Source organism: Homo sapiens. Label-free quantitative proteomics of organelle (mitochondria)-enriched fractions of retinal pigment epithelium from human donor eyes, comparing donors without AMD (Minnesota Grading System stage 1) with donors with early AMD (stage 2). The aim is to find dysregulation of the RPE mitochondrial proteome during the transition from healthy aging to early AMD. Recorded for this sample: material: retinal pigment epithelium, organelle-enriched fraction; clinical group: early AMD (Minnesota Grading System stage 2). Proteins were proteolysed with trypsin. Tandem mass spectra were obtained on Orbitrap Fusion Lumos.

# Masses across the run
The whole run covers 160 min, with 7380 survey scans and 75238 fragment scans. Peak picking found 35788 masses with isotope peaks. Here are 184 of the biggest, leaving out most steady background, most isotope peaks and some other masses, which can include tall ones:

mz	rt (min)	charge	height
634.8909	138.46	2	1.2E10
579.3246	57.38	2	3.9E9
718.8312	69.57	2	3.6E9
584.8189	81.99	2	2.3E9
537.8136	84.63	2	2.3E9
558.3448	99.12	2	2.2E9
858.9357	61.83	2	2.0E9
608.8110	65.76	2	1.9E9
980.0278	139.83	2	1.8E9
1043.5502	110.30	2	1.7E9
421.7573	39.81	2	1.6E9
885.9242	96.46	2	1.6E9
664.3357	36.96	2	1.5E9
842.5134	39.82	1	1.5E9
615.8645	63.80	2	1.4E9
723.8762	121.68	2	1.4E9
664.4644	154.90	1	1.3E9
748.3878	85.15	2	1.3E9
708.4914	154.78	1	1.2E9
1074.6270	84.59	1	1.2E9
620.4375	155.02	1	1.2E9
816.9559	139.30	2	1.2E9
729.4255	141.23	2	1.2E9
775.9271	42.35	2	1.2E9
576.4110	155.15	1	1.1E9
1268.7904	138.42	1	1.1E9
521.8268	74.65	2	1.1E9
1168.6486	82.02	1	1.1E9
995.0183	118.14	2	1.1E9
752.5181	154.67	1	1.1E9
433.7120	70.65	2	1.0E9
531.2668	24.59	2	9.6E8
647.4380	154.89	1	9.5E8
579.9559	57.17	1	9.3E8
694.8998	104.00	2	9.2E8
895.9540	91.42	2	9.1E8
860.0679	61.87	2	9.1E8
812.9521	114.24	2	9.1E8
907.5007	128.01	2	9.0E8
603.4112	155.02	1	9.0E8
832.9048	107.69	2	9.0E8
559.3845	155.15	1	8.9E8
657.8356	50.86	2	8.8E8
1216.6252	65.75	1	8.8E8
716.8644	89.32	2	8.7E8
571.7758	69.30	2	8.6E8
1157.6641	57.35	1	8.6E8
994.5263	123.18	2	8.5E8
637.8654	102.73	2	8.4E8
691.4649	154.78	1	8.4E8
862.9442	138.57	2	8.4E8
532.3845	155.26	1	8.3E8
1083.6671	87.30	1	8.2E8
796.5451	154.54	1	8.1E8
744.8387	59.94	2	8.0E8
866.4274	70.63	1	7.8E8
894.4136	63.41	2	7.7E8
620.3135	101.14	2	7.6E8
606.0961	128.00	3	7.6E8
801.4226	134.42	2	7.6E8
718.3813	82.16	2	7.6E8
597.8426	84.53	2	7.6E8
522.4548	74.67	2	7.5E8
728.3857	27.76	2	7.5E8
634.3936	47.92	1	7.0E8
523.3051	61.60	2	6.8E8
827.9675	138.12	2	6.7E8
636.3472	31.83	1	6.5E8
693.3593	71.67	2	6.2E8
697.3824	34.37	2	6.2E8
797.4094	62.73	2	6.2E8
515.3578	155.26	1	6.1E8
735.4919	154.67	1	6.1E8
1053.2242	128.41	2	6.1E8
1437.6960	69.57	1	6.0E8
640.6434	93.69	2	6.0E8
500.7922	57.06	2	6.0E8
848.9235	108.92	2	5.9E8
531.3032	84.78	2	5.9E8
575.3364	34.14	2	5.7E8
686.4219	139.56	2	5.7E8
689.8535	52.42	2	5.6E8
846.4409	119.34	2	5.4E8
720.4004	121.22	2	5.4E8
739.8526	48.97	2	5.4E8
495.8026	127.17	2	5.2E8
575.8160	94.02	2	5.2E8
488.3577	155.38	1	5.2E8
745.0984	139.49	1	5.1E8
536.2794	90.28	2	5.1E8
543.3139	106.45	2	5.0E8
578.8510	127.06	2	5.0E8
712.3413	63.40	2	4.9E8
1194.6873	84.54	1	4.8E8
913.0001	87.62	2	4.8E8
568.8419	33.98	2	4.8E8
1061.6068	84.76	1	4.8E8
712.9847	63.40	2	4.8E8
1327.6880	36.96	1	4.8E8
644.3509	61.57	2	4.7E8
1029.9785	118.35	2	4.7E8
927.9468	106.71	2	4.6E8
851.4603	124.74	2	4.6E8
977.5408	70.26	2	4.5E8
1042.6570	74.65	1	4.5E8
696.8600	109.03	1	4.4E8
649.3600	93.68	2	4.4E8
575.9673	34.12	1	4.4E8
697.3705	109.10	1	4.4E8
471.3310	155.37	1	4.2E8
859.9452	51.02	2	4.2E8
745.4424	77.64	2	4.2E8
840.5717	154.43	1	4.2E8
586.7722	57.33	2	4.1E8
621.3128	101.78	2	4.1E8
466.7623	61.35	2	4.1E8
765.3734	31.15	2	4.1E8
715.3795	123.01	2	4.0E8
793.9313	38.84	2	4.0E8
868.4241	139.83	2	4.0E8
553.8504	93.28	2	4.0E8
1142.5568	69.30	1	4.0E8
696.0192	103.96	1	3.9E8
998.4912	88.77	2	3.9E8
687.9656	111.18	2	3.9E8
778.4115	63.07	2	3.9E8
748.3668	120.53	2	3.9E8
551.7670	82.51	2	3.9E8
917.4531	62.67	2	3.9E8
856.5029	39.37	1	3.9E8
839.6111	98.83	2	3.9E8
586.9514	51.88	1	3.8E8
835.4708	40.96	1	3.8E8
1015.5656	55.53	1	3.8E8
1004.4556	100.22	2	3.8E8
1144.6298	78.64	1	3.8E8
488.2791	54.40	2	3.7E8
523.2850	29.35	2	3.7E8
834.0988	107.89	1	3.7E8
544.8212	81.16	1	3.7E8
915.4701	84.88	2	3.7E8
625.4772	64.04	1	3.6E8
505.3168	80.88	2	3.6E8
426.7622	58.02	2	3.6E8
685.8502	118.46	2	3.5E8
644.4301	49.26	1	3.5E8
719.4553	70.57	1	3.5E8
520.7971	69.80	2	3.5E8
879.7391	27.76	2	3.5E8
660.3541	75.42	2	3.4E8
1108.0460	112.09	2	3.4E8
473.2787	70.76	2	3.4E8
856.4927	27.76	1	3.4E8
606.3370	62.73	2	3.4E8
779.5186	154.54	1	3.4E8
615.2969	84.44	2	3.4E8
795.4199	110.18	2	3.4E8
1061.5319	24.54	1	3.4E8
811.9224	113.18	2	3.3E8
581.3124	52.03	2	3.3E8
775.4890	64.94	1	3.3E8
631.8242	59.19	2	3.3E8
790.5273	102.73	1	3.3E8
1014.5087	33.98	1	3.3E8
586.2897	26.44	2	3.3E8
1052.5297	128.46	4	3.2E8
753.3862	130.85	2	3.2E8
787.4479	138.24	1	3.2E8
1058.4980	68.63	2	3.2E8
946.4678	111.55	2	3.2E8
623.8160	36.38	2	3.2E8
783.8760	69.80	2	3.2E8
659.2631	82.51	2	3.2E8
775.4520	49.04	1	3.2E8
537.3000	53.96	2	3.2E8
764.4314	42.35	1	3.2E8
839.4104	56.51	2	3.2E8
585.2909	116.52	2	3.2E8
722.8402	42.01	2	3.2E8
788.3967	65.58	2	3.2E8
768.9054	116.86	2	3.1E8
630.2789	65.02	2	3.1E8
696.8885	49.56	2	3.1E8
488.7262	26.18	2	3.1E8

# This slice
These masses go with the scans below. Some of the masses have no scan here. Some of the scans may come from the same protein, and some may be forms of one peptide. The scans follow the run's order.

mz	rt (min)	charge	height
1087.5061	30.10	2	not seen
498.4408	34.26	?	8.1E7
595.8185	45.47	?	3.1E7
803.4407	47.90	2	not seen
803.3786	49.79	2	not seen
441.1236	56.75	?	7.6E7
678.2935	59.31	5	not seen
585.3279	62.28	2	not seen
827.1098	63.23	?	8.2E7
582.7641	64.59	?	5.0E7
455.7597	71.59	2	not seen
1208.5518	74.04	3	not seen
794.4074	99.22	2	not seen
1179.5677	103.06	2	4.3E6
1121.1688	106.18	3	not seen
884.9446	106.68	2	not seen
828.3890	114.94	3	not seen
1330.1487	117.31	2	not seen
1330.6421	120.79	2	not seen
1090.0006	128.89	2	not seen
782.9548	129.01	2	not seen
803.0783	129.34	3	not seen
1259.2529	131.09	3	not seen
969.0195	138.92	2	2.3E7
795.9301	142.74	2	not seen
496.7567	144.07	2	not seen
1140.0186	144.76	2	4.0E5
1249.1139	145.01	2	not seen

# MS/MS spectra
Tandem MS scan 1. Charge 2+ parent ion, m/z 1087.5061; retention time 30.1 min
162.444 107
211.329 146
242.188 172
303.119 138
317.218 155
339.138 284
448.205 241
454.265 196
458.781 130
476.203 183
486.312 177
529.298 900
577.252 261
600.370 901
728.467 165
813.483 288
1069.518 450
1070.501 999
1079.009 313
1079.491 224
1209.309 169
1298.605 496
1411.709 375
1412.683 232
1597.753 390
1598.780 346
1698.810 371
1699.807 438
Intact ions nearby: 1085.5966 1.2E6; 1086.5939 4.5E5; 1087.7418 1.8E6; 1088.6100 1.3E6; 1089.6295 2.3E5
What each peak is: 1298.61 -> y11, 1411.71 -> y12 +L, 1597.75 -> y13 +W, 1698.81 -> y14 +T, 339.14 -> b3 +NSH, 476.20 -> b4 +H, 577.25 -> b5 +T, 448.21 -> a4, 1079.01 -> prec-NH3++, 1699.81 -> y14 isotope
Peptide candidates:
1) NSHHTWLYQGEGAHHIMR: very likely, 90%
Protein: Transmembrane prolyl 4-hydroxylase (P4HTM, Q9NXG6)

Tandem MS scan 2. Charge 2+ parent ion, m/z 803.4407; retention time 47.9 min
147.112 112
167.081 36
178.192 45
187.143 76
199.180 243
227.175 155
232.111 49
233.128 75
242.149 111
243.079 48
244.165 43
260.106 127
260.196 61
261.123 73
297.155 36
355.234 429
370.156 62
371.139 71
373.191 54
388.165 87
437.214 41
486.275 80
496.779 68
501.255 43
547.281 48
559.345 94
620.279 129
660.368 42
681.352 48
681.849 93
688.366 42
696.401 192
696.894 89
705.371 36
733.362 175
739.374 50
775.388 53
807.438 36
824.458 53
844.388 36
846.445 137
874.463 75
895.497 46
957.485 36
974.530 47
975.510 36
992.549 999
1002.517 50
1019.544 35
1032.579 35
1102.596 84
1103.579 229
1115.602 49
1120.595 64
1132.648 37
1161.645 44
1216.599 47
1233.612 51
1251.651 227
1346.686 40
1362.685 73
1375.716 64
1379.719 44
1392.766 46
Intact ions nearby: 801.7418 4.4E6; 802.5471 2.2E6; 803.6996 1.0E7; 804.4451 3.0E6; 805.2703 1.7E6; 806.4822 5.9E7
What each peak is: 147.11 -> y1 +K, 260.20 -> y2 +I, 559.35 -> y5 +GEI, 696.40 -> y6 +H, 824.46 -> y7 +Q, 895.50 -> y8 +A, 992.55 -> y9 +P, 496.78 -> y9++, 1251.65 -> y11 +MQ, 1379.72 -> y12 +Q, 227.18 -> b2 +LL, 355.23 -> b3 +Q, 486.28 -> b4 +M, 1233.61 -> b11, 1346.69 -> b12 +I, 807.44 -> y7-NH3, 974.53 -> y9-H2O, 1102.60 -> y10-H2O, 1103.58 -> y10-NH3, 1362.69 -> y12-NH3, 681.35 -> y12-H2O++, 681.85 -> y12-NH3++, 199.18 -> a2, 232.11 -> int QM-CO, 242.15 -> int LQ, 260.11 -> int QM, 297.16 -> int QPA, 373.19 -> int LQM, 388.17 -> int QMQ, 437.21 -> int HGEI, 620.28 -> int PAQHGE
Peptide candidates:
1) LLQMQPAQHGEIIK: near certain, 99%
Protein: AP-3 complex subunit beta-1 (AP3B1, O00203) (or a close relative)
Likely also present: TKPYIQVDIGGGQTK (2+), giving 547.28 -> y6, 660.37 -> y7, 775.39 -> y8, 874.46 -> y9, 1002.52 -> y10, 1115.60 -> b10, 1375.72 -> y13

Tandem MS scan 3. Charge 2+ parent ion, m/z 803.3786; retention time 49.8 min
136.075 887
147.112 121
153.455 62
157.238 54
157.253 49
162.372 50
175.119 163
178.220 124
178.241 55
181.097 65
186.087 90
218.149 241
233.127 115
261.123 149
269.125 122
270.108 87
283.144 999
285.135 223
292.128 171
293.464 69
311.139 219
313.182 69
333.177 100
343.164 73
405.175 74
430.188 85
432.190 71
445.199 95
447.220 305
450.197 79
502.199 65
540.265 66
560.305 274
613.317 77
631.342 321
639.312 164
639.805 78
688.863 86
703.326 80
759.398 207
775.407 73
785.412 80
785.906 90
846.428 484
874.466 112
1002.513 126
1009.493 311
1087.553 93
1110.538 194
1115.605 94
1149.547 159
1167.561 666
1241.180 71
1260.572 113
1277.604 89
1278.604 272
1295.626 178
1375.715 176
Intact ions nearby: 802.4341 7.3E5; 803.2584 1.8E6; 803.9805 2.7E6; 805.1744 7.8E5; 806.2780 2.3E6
What each peak is: 147.11 -> y1 +K, 218.15 -> y2 +A, 333.18 -> y3 +D, 447.22 -> y4 +N, 560.31 -> y5 +L, 631.34 -> y6 +A, 759.40 -> y7 +Q, 846.43 -> y8 +S, 1009.49 -> y9 +Y, 1110.54 -> y10 +T, 1167.56 -> y11 +G, 1295.63 -> y12 +Q, 311.14 -> b2 +FY, 430.19 -> y4-NH3, 1149.55 -> y11-H2O, 1277.60 -> y12-H2O, 1278.60 -> y12-NH3, 639.31 -> y12-H2O++, 639.81 -> y12-NH3++, 283.14 -> a2, 186.09 -> int QG, 292.13 -> int YQ, 450.20 -> int YQGT, 136.08 -> Imm-Y
Peptide candidates:
1) FYQGTYSQALNDAK: near certain, 99%
Protein: FAS-associated factor 2 (FAF2, Q96CS3)

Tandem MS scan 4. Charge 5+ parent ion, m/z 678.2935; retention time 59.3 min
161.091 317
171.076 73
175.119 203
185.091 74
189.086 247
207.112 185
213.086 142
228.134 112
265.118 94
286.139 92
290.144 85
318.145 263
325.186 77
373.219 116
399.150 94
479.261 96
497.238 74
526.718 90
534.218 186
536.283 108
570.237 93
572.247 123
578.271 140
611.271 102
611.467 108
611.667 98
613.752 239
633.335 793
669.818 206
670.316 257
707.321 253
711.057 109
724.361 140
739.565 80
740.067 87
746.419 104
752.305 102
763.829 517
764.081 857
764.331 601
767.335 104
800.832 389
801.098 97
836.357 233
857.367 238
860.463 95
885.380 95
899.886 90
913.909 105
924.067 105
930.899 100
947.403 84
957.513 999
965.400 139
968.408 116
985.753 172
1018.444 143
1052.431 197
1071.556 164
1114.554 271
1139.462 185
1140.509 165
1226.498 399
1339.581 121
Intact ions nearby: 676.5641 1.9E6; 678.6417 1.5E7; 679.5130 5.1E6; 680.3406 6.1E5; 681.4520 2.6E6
What each peak is: 175.12 -> y1 +R, 290.14 -> y2 +D, 578.27 -> y4 +C[Carbamidomethyl]K, 707.32 -> y5 +E, 836.36 -> y6 +E, 965.40 -> y7 +E, 1052.43 -> y8 +S, 526.72 -> y8++, 1139.46 -> y9 +S, 570.24 -> y9++, 1226.50 -> y10 +S, 613.75 -> y10++, 1339.58 -> y11 +L, 885.38 -> y22+++, 947.40 -> y24+++ +AD, 985.75 -> y25+++ +D, 189.09 -> b2 +TS, 968.41 -> b17++, 171.08 -> b2-H2O, 318.15 -> b3-H2O, 161.09 -> a2, 399.15 -> int PDAD
Peptide candidates:
1) TSFPDADAFHHQVHDDDLLSSSEEEC[Carbamidomethyl]KDR: near certain, 99%
Protein: Emerin (EMD, P50402)

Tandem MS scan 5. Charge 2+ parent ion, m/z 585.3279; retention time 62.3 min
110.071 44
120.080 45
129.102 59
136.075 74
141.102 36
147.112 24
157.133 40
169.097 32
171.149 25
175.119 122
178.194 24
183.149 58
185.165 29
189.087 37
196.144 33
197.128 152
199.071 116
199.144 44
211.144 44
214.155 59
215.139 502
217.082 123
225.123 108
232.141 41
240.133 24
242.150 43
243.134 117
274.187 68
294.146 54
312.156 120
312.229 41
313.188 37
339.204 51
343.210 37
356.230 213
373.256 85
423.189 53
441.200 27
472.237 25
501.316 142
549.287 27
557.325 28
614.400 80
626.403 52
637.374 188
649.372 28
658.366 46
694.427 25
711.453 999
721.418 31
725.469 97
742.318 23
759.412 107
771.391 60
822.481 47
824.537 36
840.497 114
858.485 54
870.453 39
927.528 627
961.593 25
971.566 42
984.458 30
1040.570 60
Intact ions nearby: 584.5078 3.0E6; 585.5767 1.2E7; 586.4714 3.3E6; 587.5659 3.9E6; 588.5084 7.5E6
What each peak is: 175.12 -> y1 +R, 274.19 -> y2 +V, 373.26 -> y3 +V, 501.32 -> y4 +Q, 614.40 -> y5 +L, 711.45 -> y6 +P, 356.23 -> y6++, 840.50 -> y7 +E, 927.53 -> y8 +S, 243.13 -> b2 +EL, 694.43 -> y6-NH3, 822.48 -> y7-H2O, 225.12 -> b2-H2O, 312.16 -> b3-H2O, 441.20 -> b4-H2O, 215.14 -> a2, 171.15 -> int VV-CO, 183.15 -> int PL-CO, 189.09 -> int SE-CO, 199.07 -> int SE-H2O, 199.14 -> int VV, 211.14 -> int PL, 214.16 -> int LQ-CO, 217.08 -> int SE, 242.15 -> int LQ, 339.20 -> int PLQ
Peptide candidates:
1) ELSEPLQVVR: near certain, 99%
Protein: Transmembrane prolyl 4-hydroxylase (P4HTM, Q9NXG6)

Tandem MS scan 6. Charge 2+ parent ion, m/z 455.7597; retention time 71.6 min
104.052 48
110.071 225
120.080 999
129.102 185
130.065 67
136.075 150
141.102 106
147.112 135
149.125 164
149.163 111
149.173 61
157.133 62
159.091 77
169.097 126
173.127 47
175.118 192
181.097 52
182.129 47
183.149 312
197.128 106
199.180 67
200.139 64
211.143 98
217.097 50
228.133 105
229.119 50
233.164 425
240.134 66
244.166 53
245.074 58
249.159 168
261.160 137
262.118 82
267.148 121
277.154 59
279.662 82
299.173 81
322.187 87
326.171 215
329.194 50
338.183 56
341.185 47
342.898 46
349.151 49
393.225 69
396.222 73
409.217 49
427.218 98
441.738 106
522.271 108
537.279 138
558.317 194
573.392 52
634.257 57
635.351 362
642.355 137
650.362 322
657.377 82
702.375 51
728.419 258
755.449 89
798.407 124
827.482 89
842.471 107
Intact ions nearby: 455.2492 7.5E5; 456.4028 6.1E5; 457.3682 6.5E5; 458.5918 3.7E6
What each peak is: 147.11 -> y1 +K, 261.16 -> y2 +N, 635.35 -> y5 +FNL, 537.28 -> b4, 650.36 -> b5 +L, 129.10 -> y1-H2O, 522.27 -> int FFNL, 120.08 -> Imm-F
Peptide candidates:
1) KFFNLNK: toss-up, 60%
2) none of these: toss-up, 40%
Protein: Cytoplasmic aconitate hydratase (ACO1, P21399), if the peptide is right
Likely also present: GSPAINVAVHVFR (3+), giving 175.12 -> y1, 322.19 -> y2, 558.32 -> y4, 657.38 -> y5, 728.42 -> y6, 827.48 -> y7

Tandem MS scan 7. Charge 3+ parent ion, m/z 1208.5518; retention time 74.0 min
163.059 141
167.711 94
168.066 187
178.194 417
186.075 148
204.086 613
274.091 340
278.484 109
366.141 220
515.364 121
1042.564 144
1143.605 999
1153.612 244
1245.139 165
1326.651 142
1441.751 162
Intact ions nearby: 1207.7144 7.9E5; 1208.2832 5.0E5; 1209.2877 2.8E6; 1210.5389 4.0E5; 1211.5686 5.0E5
What each peak is: nothing assigned
Peptide candidates: unassigned

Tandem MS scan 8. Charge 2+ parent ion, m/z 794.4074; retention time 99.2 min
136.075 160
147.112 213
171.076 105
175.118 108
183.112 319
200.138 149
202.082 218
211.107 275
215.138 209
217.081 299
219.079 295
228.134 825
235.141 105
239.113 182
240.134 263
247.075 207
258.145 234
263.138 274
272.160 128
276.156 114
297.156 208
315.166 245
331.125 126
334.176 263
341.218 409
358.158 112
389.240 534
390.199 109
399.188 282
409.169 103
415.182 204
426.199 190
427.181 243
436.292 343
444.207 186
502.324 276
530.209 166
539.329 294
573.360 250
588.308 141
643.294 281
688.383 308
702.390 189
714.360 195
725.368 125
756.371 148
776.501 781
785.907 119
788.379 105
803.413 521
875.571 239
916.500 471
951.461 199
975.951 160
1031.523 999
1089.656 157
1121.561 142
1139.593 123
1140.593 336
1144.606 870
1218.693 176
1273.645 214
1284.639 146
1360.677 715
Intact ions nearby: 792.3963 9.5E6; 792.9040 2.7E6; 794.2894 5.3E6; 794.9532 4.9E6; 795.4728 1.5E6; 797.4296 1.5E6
What each peak is: 147.11 -> y1 +K, 276.16 -> y2 +E, 389.24 -> y3 +L, 502.32 -> y4 +I, 573.36 -> y5 +A, 688.38 -> y6 +D, 803.41 -> y7 +D, 916.50 -> y8 +L, 1031.52 -> y9 +D, 1144.61 -> y10 +L, 1273.65 -> y11 +E, 1360.68 -> y12 +S, 228.13 -> b2 +LN, 315.17 -> b3 +S, 444.21 -> b4 +E, 258.15 -> y2-H2O, 211.11 -> b2-NH3, 297.16 -> b3-H2O, 426.20 -> b4-H2O, 427.18 -> b4-NH3, 200.14 -> a2, 785.91 -> prec-NH3++, 202.08 -> int NS, 217.08 -> int SE, 331.13 -> int NSE, 358.16 -> int ELD, 415.18 -> int LDDA
Peptide candidates:
1) LNSELDLDDAILEK: near certain, 99%
Protein: Required for meiotic nuclear division protein 1 homolog (RMND1, Q9NWS8)
Likely also present: GSLLEDVVPPIKPPK (2+), giving 341.22 -> y3, 714.36 -> b7, 776.50 -> y7, 875.57 -> y8

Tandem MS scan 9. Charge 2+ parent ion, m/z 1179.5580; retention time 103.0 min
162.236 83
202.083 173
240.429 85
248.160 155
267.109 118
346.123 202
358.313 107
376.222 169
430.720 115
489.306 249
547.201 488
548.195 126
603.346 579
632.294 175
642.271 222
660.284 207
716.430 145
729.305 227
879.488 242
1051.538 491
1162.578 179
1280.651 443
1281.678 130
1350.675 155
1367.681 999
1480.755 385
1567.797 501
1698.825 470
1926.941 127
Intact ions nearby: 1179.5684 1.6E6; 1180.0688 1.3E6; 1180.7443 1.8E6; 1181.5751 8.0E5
What each peak is: 248.16 -> y2 +TK, 376.22 -> y3 +Q, 489.31 -> y4 +L, 603.35 -> y5 +N, 716.43 -> y6 +I, 879.49 -> y7 +Y, 1051.54 -> y9 +GD, 1280.65 -> y11 +TQ, 1367.68 -> y12 +S, 1480.76 -> y13 +L, 1567.80 -> y14 +S, 1698.83 -> y15 +M, 1926.94 -> y17 +DI, 202.08 -> b2 +NS, 547.20 -> b5 +TED, 660.28 -> b6 +I, 1162.58 -> y10-NH3, 1350.68 -> y12-NH3, 642.27 -> b6-H2O, 346.12 -> int TED
Peptide candidates:
1) NSTEDIMSLSTQGDYINLQTK: near certain, 99%
Protein: Ras-related protein Rab-7L1 (RAB29, O14966)

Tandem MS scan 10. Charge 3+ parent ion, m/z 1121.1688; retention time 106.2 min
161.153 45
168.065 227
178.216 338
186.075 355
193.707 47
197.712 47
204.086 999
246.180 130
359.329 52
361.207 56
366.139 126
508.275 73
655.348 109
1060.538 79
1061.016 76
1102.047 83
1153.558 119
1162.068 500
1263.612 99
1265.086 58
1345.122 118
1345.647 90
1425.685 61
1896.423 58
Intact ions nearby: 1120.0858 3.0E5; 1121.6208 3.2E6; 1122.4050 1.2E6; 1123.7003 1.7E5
What each peak is: 246.18 -> y2 +VK, 361.21 -> y3 +D, 508.28 -> y4 +F, 655.35 -> y5 +F, 168.07 -> ox HexNAc-2H2O, 186.08 -> ox HexNAc-H2O, 204.09 -> ox HexNAc, 366.14 -> ox HexHexNAc, 1060.54 -> Y0++, 1162.07 -> Y1++, 1263.61 -> Y2++, 1425.69 -> Y4++
Peptide candidates:
1) EAVAEC[Carbamidomethyl]LNHNLTIFFDVK, glycosylated (about 1241 Da of glycan, composition uncertain): very likely, 90%
Protein: Glycerophosphodiester phosphodiesterase 1 (GDE1, Q9NZC3)

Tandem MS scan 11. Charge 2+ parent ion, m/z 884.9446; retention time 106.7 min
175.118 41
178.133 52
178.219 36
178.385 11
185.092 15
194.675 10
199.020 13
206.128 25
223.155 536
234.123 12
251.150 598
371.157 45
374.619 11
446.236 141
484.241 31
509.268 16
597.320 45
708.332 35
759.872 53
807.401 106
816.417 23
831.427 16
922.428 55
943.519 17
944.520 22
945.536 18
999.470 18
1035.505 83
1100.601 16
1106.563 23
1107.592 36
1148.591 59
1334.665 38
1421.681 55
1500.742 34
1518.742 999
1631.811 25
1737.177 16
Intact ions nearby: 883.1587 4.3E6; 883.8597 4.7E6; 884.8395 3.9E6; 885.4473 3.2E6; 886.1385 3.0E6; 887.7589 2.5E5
What each peak is: 175.12 -> y1 +R, 446.24 -> y4 +AAE, 708.33 -> y6 +FD, 807.40 -> y7 +V, 922.43 -> y8 +D, 1035.51 -> y9 +L, 1148.59 -> y10 +I, 1334.67 -> y12 +GE, 1421.68 -> y13 +S, 1518.74 -> y14 +P, 759.87 -> y14++, 1631.81 -> y15 +L, 816.42 -> y15++, 251.15 -> b2 +HL, 1500.74 -> y14-H2O, 223.16 -> a2, 185.09 -> int PS, 371.16 -> int PSGE, 484.24 -> int PSGEI, 597.32 -> int PSGEIL
Peptide candidates:
1) HLPSGEILDVFDAAER: near certain, 99%
Protein: Cytoplasmic aconitate hydratase (ACO1, P21399)

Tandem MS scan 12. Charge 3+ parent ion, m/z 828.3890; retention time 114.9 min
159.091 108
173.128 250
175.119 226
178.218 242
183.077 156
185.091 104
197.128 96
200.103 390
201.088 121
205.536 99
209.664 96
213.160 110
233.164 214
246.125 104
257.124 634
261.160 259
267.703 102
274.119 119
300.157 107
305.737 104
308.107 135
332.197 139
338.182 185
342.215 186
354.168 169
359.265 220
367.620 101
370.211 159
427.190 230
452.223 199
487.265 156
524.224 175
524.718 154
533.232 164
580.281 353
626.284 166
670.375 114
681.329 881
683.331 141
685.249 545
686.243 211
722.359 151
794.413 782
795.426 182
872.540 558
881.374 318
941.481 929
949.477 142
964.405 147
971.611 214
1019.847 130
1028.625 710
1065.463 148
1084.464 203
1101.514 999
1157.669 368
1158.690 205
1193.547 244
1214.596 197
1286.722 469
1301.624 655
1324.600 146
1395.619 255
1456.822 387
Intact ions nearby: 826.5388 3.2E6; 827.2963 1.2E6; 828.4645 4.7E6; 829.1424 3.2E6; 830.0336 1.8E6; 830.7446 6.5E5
What each peak is: 175.12 -> y1 +R, 338.18 -> y2 +Y, 452.22 -> y3 +N, 580.28 -> y4 +Q, 681.33 -> y5 +T, 794.41 -> y6 +L, 941.48 -> y7 +F, 1101.51 -> y8 +C[Carbamidomethyl], 1214.60 -> y9 +L, 1301.62 -> y10 +S, 274.12 -> b2 +SW, 685.25 -> b5 +C[Carbamidomethyl]HN, 881.37 -> b7 +PV, 964.41 -> b8-H2O, 1065.46 -> b9-H2O, 533.23 -> b9-H2O++, 626.28 -> b11-H2O++, 246.13 -> a2, 197.13 -> int PV, 233.16 -> int FL-CO, 261.16 -> int FL, 308.11 -> int C[Carbamidomethyl]F, 159.09 -> Imm-W
Peptide candidates:
1) SWC[Carbamidomethyl]HNPVTTVSLC[Carbamidomethyl]FLTQNYR: near certain, 99%
Protein: Protein VAC14 homolog (VAC14, Q08AM6)
Likely also present: AQGLEEGVAETLVLVK (2+), giving 200.10 -> b2, 257.12 -> b3, 359.27 -> y3, 370.21 -> b4, 872.54 -> y8, 971.61 -> y9, 1157.67 -> y11, 1286.72 -> y12, 1456.82 -> y14

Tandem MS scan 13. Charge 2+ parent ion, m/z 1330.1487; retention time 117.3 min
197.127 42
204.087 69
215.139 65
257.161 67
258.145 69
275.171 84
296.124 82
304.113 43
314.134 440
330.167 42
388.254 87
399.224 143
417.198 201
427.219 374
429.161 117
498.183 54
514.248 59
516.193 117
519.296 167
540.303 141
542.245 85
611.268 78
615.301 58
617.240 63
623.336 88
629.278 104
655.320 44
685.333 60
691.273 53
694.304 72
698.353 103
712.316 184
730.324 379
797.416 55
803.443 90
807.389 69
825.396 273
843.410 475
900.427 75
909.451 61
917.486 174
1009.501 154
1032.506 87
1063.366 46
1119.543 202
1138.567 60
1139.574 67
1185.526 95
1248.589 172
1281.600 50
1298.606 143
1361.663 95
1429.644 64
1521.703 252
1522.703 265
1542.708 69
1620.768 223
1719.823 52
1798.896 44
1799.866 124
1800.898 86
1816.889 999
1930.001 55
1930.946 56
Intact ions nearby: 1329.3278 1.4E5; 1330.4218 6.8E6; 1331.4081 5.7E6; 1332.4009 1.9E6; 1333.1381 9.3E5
What each peak is: 275.17 -> y2 +QK, 388.25 -> y3 +I, 519.30 -> y4 +M, 803.44 -> y7 +GNI, 917.49 -> y8 +N, 1032.51 -> y9 +D, 1119.54 -> y10 +S, 1248.59 -> y11 +E, 1361.66 -> y12 +L, 1521.70 -> y13 +C[Carbamidomethyl], 1620.77 -> y14 +V, 1719.82 -> y15 +V, 1816.89 -> y16 +P, 215.14 -> b2 +LT, 417.20 -> b4 +SD, 514.25 -> b5 +P, 615.30 -> b6 +T, 730.32 -> b7 +D, 843.41 -> b8 +I, 257.16 -> y2-H2O, 258.15 -> y2-NH3, 1798.90 -> y16-H2O, 1799.87 -> y16-NH3, 900.43 -> y16-NH3++, 197.13 -> b2-H2O, 712.32 -> b7-H2O, 825.40 -> b8-H2O, 296.12 -> int DPT-H2O, 304.11 -> int TSD, 314.13 -> int DPT, 330.17 -> int TDI, 427.22 -> int PTDI, 429.16 -> int DPTD, 623.34 -> int PTDIPV, 698.35 -> int PVVC[Carbamidomethyl]LE, 1522.70 -> y13 isotope
Peptide candidates:
1) LTSDPTDIPVVC[Carbamidomethyl]LESDNGNIMIQK: near certain, 99%
Protein: Ragulator complex protein LAMTOR5 (LAMTOR5, O43504)

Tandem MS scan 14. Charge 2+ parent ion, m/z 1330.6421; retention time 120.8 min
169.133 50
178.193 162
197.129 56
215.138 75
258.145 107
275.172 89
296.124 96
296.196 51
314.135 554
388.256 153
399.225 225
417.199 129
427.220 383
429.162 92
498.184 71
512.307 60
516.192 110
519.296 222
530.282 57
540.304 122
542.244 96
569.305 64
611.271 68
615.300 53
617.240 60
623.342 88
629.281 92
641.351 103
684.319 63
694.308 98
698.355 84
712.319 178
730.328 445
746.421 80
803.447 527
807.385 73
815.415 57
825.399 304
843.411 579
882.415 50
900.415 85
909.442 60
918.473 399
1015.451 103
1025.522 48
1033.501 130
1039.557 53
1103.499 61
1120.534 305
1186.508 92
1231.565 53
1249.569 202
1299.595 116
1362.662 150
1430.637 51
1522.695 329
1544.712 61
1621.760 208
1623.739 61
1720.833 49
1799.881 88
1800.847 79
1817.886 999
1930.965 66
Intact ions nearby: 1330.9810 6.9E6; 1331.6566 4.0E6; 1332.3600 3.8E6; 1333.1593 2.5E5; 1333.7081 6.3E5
Compared with scan 13, the neutral mass is about 0.99 Da heavier. The peaks in common include that scan's b4, b6, b7, b8, y2, y3, y4 and y7. Shifted by that mass: scan 13's y8 to 918.47, y9 to 1033.50, y10 to 1120.53, y11 to 1249.57, y12 to 1362.66.
What each peak is: 275.17 -> y2 +QK, 388.26 -> y3 +I, 519.30 -> y4 +M, 746.42 -> y6 +NI, 803.45 -> y7 +G, 918.47 -> y8 +N[Deamidated], 1033.50 -> y9 +D, 1120.53 -> y10 +S, 1249.57 -> y11 +E, 1362.66 -> y12 +L, 1522.70 -> y13 +C[Carbamidomethyl], 1621.76 -> y14 +V, 1720.83 -> y15 +V, 1817.89 -> y16 +P, 909.44 -> y16++, 1930.97 -> y17 +I, 215.14 -> b2 +LT, 417.20 -> b4 +SD, 615.30 -> b6 +PT, 730.33 -> b7 +D, 843.41 -> b8 +I, 258.15 -> y2-NH3, 1103.50 -> y10-NH3, 1231.57 -> y11-H2O, 1799.88 -> y16-H2O, 1800.85 -> y16-NH3, 197.13 -> b2-H2O, 712.32 -> b7-H2O, 825.40 -> b8-H2O, 815.42 -> a8, 296.12 -> int DPT-H2O, 296.20 -> int PVV, 314.14 -> int DPT, 427.22 -> int PTDI, 429.16 -> int DPTD, 623.34 -> int PTDIPV, 698.36 -> int PVVC[Carbamidomethyl]LE
Peptide candidates:
1) LTSDPTDIPVVC[Carbamidomethyl]LESDN[Deamidated]GNIMIQK: near certain, 99%
Protein: Ragulator complex protein LAMTOR5 (LAMTOR5, O43504)

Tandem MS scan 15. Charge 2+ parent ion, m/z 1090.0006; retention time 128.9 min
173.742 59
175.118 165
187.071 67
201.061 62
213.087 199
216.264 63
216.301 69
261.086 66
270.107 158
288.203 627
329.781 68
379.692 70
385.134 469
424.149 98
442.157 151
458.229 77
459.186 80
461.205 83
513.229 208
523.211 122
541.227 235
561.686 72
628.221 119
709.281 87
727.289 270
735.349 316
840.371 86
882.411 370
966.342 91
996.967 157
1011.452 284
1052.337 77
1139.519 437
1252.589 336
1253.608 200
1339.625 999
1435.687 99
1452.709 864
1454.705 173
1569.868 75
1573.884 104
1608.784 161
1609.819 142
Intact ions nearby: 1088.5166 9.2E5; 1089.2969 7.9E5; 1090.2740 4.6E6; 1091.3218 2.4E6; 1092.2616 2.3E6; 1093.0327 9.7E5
What each peak is: 175.12 -> y1 +R, 288.20 -> y2 +L, 735.35 -> y6, 882.41 -> y7 +F, 1011.45 -> y8 +E, 1139.52 -> y9 +Q, 1252.59 -> y10 +L, 1339.63 -> y11 +S, 1452.71 -> y12 +L, 996.97 -> y18++, 187.07 -> b2 +AD, 628.22 -> b7, 727.29 -> b8 +V, 840.37 -> b9 +L, 1435.69 -> y12-NH3, 709.28 -> b8-H2O, 213.09 -> int DP, 270.11 -> int PDG, 385.13 -> int DPDG, 442.16 -> int PDGDG, 541.23 -> int PDGDGV
Peptide candidates:
1) ADPDGDGVLSLQEFSNMDLR: near certain, 99%
Protein: Transmembrane prolyl 4-hydroxylase (P4HTM, Q9NXG6)

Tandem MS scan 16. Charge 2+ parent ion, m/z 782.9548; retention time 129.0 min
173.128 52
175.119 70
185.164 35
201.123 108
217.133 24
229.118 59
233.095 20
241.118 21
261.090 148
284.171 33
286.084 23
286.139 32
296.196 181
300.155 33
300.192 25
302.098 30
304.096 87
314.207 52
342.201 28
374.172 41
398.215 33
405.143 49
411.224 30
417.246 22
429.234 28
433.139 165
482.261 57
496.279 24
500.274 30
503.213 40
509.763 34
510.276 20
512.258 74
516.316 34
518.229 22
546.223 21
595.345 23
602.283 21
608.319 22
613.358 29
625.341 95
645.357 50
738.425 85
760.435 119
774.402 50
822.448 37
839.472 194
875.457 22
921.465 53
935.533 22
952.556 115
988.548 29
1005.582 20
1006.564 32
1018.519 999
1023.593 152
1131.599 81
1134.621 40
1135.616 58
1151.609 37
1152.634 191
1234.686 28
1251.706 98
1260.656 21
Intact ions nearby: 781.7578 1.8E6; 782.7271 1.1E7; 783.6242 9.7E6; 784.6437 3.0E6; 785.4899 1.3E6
What each peak is: 284.17 -> y2 +HK, 398.22 -> y3 +N, 512.26 -> y4 +N, 625.34 -> y5 +L, 738.43 -> y6 +L, 839.47 -> y7 +T, 952.56 -> y8 +L, 1023.59 -> y9 +A, 1152.63 -> y10 +E, 1251.71 -> y11 +V, 201.12 -> b2 +IS, 314.21 -> b3 +I, 613.36 -> b6 +VEA, 608.32 -> y5-NH3, 822.45 -> y7-NH3, 935.53 -> y8-NH3, 1005.58 -> y9-H2O, 1006.56 -> y9-NH3, 1134.62 -> y10-H2O, 1135.62 -> y10-NH3, 1234.69 -> y11-NH3, 296.20 -> b3-H2O, 595.35 -> b6-H2O, 173.13 -> a2, 300.16 -> int VEA, 300.19 -> int SIV, 342.20 -> int IVE, 429.23 -> int SIVE
Peptide candidates:
1) ISIVEALTLLNNHK: near certain, 99%
Protein: NADH dehydrogenase [ubiquinone] 1 alpha subcomplex assembly factor 4 (NDUFAF4, Q9P032)
Likely also present: GDMEIPFEEVLER (2+), giving 175.12 -> y1, 304.10 -> b3, 417.25 -> y3, 433.14 -> b4, 516.32 -> y4, 546.22 -> b5, 645.36 -> y5, 774.40 -> y6, 921.47 -> y7, 1018.52 -> y8, 1131.60 -> y9

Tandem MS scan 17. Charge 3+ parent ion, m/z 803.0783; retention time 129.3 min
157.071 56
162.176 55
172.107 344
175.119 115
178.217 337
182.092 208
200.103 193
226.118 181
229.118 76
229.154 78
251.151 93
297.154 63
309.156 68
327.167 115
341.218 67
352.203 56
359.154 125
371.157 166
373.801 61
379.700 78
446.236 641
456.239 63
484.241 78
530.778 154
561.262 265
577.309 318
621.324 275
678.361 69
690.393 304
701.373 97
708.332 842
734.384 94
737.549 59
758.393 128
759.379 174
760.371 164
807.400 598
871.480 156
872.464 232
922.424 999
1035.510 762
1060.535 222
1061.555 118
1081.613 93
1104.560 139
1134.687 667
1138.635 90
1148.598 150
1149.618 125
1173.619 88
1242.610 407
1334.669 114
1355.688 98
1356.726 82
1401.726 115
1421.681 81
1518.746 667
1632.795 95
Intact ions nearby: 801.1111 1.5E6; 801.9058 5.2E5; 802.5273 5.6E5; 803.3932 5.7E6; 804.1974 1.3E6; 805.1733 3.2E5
Relative to scan 11, this peptide measures about 638.34 Da heavier. The peaks in common include that scan's y6, y7, y8, y9, y10, y12, y13 and y14.
What each peak is: 175.12 -> y1 +R, 446.24 -> y4 +AAE, 561.26 -> y5 +D, 708.33 -> y6 +F, 807.40 -> y7 +V, 922.42 -> y8 +D, 1035.51 -> y9 +L, 1148.60 -> y10 +I, 1334.67 -> y12 +GE, 1421.68 -> y13 +S, 1518.75 -> y14 +P, 1104.56 -> y20++, 200.10 -> b2 +QA, 297.15 -> b3 +P, 182.09 -> b2-H2O, 758.39 -> b7-H2O, 759.38 -> b7-NH3, 379.70 -> b7-H2O++, 871.48 -> b8-H2O, 872.46 -> b8-NH3, 1242.61 -> b12-NH3, 1355.69 -> b13-NH3, 172.11 -> a2, 226.12 -> int PQ, 229.12 -> int LD, 251.15 -> int IH, 309.16 -> int PQT-H2O, 327.17 -> int PQT, 371.16 -> int PSGE, 484.24 -> int PSGEI, 577.31 -> int PQTIH, 690.39 -> int PQTIHL
Peptide candidates:
1) QAPQTIHLPSGEILDVFDAAER: near certain, 99%
Protein: Cytoplasmic aconitate hydratase (ACO1, P21399)

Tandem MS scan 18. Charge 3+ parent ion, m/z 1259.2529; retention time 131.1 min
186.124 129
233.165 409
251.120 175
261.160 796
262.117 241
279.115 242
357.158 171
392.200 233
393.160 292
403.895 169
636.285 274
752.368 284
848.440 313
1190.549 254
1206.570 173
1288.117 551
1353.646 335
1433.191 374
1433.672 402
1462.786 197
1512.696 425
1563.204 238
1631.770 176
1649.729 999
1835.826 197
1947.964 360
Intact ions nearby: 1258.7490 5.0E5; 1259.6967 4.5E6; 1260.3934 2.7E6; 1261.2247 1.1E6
What each peak is: 848.44 -> y7, 1649.73 -> y15, 1947.96 -> y18 +LGK, 1288.12 -> y24++, 1353.65 -> y25++ +M, 1512.70 -> y28++ +C[Carbamidomethyl]GT, 261.16 -> b2 +IF, 392.20 -> b3 +M, 752.37 -> b6 +FNV, 636.29 -> b5-NH3, 233.17 -> a2, 186.12 -> int GK, 251.12 -> int FM-CO, 262.12 -> int FN, 279.12 -> int FM, 357.16 -> int PVC[Carbamidomethyl], 393.16 -> int MFN
Peptide candidates:
1) IFMFNVC[Carbamidomethyl]GTMPVC[Carbamidomethyl]GTILGKPASGC[Carbamidomethyl]EAETQTEELK: toss-up, 60%
2) none of these: toss-up, 40%
Protein: Cation-independent mannose-6-phosphate receptor (IGF2R, P11717), if the peptide is right

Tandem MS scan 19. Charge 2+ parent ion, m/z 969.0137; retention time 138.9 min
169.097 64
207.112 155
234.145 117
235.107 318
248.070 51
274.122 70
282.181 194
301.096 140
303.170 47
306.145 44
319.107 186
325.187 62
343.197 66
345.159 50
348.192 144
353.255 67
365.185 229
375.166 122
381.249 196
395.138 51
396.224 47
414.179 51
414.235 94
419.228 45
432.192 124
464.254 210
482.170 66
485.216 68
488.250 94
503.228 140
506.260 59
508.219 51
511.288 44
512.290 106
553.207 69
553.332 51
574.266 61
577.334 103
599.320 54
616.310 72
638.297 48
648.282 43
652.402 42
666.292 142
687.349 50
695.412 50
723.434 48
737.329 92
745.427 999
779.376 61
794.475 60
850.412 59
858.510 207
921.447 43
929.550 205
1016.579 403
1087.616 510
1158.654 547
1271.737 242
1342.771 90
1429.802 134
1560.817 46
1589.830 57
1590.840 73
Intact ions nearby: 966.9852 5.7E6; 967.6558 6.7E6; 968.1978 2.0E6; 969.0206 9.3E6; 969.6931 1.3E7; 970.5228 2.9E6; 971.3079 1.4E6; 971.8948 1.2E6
What each peak is: 234.15 -> y2 +SK, 365.19 -> y3 +M, 464.25 -> y4 +V, 577.33 -> y5 +L, 745.43 -> y7 +PA, 858.51 -> y8 +L, 929.55 -> y9 +A, 1016.58 -> y10 +S, 1087.62 -> y11 +A, 1158.65 -> y12 +A, 1271.74 -> y13 +L, 1342.77 -> y14 +A, 1429.80 -> y15 +S, 1589.83 -> y16 +C[Carbamidomethyl], 235.11 -> b2 +YA, 348.19 -> b3 +I, 508.22 -> b4 +C[Carbamidomethyl], 666.29 -> b6 +SA, 779.38 -> b7 +L, 850.41 -> b8 +A, 921.45 -> b9 +A, 648.28 -> b6-H2O, 207.11 -> a2, 638.30 -> a6, 169.10 -> int PA, 248.07 -> int C[Carbamidomethyl]S, 274.12 -> int IC[Carbamidomethyl], 282.18 -> int ALP, 301.10 -> int C[Carbamidomethyl]SA-H2O, 319.11 -> int C[Carbamidomethyl]SA, 343.20 -> int SALA, 345.16 -> int AIC[Carbamidomethyl], 381.25 -> int PALV, 432.19 -> int AIC[Carbamidomethyl]S, 512.29 -> int PALVM, 599.32 -> int PALVMS, 1590.84 -> y16 isotope
Peptide candidates:
1) YAIC[Carbamidomethyl]SALAASALPALVMSK: near certain, 99%
Protein: Large ribosomal subunit protein uL4 (RPL4, P36578)

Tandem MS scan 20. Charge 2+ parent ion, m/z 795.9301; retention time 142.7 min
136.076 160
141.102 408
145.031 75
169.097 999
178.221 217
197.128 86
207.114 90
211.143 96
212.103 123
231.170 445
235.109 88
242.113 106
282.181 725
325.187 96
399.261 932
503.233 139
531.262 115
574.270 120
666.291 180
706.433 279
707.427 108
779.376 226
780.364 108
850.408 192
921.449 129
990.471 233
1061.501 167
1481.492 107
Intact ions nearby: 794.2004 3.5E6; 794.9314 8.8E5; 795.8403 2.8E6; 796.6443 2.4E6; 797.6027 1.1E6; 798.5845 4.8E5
Against scan 19, the neutral mass is about 346.17 Da lighter. Recurring here: scan 19's b2, b6, b7, b8 and b9. Shifted by that mass: scan 19's y5 to 231.17 (y2 here), y7 to 399.26 (y4 here).
What each peak is: 231.17 -> y2 +LV, 399.26 -> y4 +PA, 235.11 -> b2 +YA, 666.29 -> b6, 779.38 -> b7 +L, 850.41 -> b8 +A, 921.45 -> b9 +A, 990.47 -> b10-H2O, 1061.50 -> b11-H2O, 207.11 -> a2, 141.10 -> int PA-CO, 169.10 -> int PA, 211.14 -> int LP, 282.18 -> int ALP, 136.08 -> Imm-Y
Peptide candidates:
1) YAIC[Carbamidomethyl]SALAASALPALV: very likely, 90%
Protein: Large ribosomal subunit protein uL4 (RPL4, P36578)

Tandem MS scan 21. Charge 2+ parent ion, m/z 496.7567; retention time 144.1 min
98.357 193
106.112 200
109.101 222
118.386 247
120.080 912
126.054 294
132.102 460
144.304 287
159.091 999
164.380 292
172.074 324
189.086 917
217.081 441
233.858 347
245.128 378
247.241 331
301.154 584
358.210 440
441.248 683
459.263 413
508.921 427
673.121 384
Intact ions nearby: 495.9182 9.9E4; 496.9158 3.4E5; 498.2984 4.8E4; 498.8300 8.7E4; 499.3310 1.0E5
What each peak is: 132.10 -> y1 +L, 217.08 -> b2 +SE, 189.09 -> a2, 358.21 -> int PFL, 459.26 -> int PFLT, 120.08 -> Imm-F, 159.09 -> Imm-W
Peptide candidates:
1) SEPFLTWL: very likely, 85%
2) none of these: long shot, 15%
Protein: WW domain-containing transcription regulator protein 1 (WWTR1, Q9GZV5)

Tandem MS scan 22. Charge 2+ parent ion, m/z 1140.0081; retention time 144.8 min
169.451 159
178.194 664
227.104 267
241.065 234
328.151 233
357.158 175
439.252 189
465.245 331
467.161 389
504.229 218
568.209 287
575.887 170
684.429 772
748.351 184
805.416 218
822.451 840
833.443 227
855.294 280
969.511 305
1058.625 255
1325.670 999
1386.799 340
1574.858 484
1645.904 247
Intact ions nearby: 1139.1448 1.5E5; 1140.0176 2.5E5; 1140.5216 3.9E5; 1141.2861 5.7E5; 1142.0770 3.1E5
What each peak is: 465.25 -> y4, 822.45 -> y7 +PFI, 969.51 -> y8 +F, 1325.67 -> y11 +PC[Carbamidomethyl]V, 241.07 -> b2 +C[Pyro-carbamidomethyl]P, 467.16 -> b4 +PE, 568.21 -> b5 +T, 855.29 -> b8 +DDG, 805.42 -> y7-NH3, 227.10 -> int PE, 328.15 -> int PET, 357.16 -> int VPC[Carbamidomethyl], 504.23 -> int PC[Carbamidomethyl]VF, 748.35 -> int PC[Carbamidomethyl]VFPF
Peptide candidates:
1) C[Pyro-carbamidomethyl]PPETDDGVPC[Carbamidomethyl]VFPFIFNGK: toss-up, 40%
2) none of these: toss-up, 60%
Protein: Cation-independent mannose-6-phosphate receptor (IGF2R, P11717), if the peptide is right

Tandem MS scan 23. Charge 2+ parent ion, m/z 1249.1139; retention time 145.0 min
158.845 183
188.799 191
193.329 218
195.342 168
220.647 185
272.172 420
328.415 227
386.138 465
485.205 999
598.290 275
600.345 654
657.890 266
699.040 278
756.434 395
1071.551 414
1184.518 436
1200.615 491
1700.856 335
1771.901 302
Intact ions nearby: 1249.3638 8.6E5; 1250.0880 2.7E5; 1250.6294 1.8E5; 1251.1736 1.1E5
What each peak is: 272.17 -> y2 +PR, 600.35 -> y5 +TNL, 756.43 -> y7 +GV, 1200.62 -> y11, 1700.86 -> y16, 1771.90 -> y17 +A, 386.14 -> b3 +C[Pyro-carbamidomethyl]LE, 485.21 -> b4 +V, 598.29 -> b5 +L, 1184.52 -> b11
Peptide candidates:
1) C[Pyro-carbamidomethyl]LEVLQASDNAIESLDGVTNLPR: toss-up, 40%
2) none of these: toss-up, 60%
Protein: Geranylgeranyl transferase type-2 subunit alpha (RABGGTA, Q92696), if the peptide is right

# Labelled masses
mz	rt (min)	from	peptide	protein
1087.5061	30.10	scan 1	NSHHTWLYQGEGAHHIMR	P4HTM
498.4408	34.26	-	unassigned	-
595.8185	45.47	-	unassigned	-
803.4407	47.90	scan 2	LLQMQPAQHGEIIK	AP3B1 (or a close relative)
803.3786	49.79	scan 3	FYQGTYSQALNDAK	FAF2
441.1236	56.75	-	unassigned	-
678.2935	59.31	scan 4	TSFPDADAFHHQVHDDDLLSSSEEEC[Carbamidomethyl]KDR	EMD
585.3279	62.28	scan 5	ELSEPLQVVR	P4HTM
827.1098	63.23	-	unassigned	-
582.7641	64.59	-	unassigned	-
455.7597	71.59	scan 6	KFFNLNK (uncertain)	ACO1, if the peptide is right
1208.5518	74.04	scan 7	unassigned	-
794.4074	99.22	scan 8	LNSELDLDDAILEK	RMND1
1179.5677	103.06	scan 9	NSTEDIMSLSTQGDYINLQTK	RAB29
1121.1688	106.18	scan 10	EAVAEC[Carbamidomethyl]LNHNLTIFFDVK plus an N-glycan near 1241 Da; its composition is open	GDE1
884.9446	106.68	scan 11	HLPSGEILDVFDAAER	ACO1
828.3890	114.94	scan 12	SWC[Carbamidomethyl]HNPVTTVSLC[Carbamidomethyl]FLTQNYR	VAC14
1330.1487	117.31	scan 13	LTSDPTDIPVVC[Carbamidomethyl]LESDNGNIMIQK	LAMTOR5
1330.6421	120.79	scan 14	LTSDPTDIPVVC[Carbamidomethyl]LESDN[Deamidated]GNIMIQK	LAMTOR5
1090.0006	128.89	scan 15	ADPDGDGVLSLQEFSNMDLR	P4HTM
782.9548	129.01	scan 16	ISIVEALTLLNNHK	NDUFAF4
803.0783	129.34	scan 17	QAPQTIHLPSGEILDVFDAAER	ACO1
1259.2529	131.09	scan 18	IFMFNVC[Carbamidomethyl]GTMPVC[Carbamidomethyl]GTILGKPASGC[Carbamidomethyl]EAETQTEELK (uncertain)	IGF2R, if the peptide is right
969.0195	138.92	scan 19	YAIC[Carbamidomethyl]SALAASALPALVMSK	RPL4
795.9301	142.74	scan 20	YAIC[Carbamidomethyl]SALAASALPALV	RPL4
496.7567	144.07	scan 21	SEPFLTWL	WWTR1
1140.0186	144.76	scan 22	C[Pyro-carbamidomethyl]PPETDDGVPC[Carbamidomethyl]VFPFIFNGK (only a guess)	IGF2R, if the peptide is right
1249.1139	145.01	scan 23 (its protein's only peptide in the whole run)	C[Pyro-carbamidomethyl]LEVLQASDNAIESLDGVTNLPR (only a guess)	RABGGTA, if the peptide is right (rests on one peptide)

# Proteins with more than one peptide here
- Scans 1, 5 and 15: 3 peptides of Transmembrane prolyl 4-hydroxylase (P4HTM, Q9NXG6). These scans cover residues 236-255, 274-291 and 309-318 of its 502 residues.
- Scans 11 and 17: 2 peptides of Cytoplasmic aconitate hydratase (ACO1, P21399). These scans cover residues 737-758 of its 889 residues. Scan 6 may belong here too.
- Scans 19 and 20: 2 peptides of Large ribosomal subunit protein uL4 (RPL4, P36578). These scans cover residues 122-140 of its 427 residues.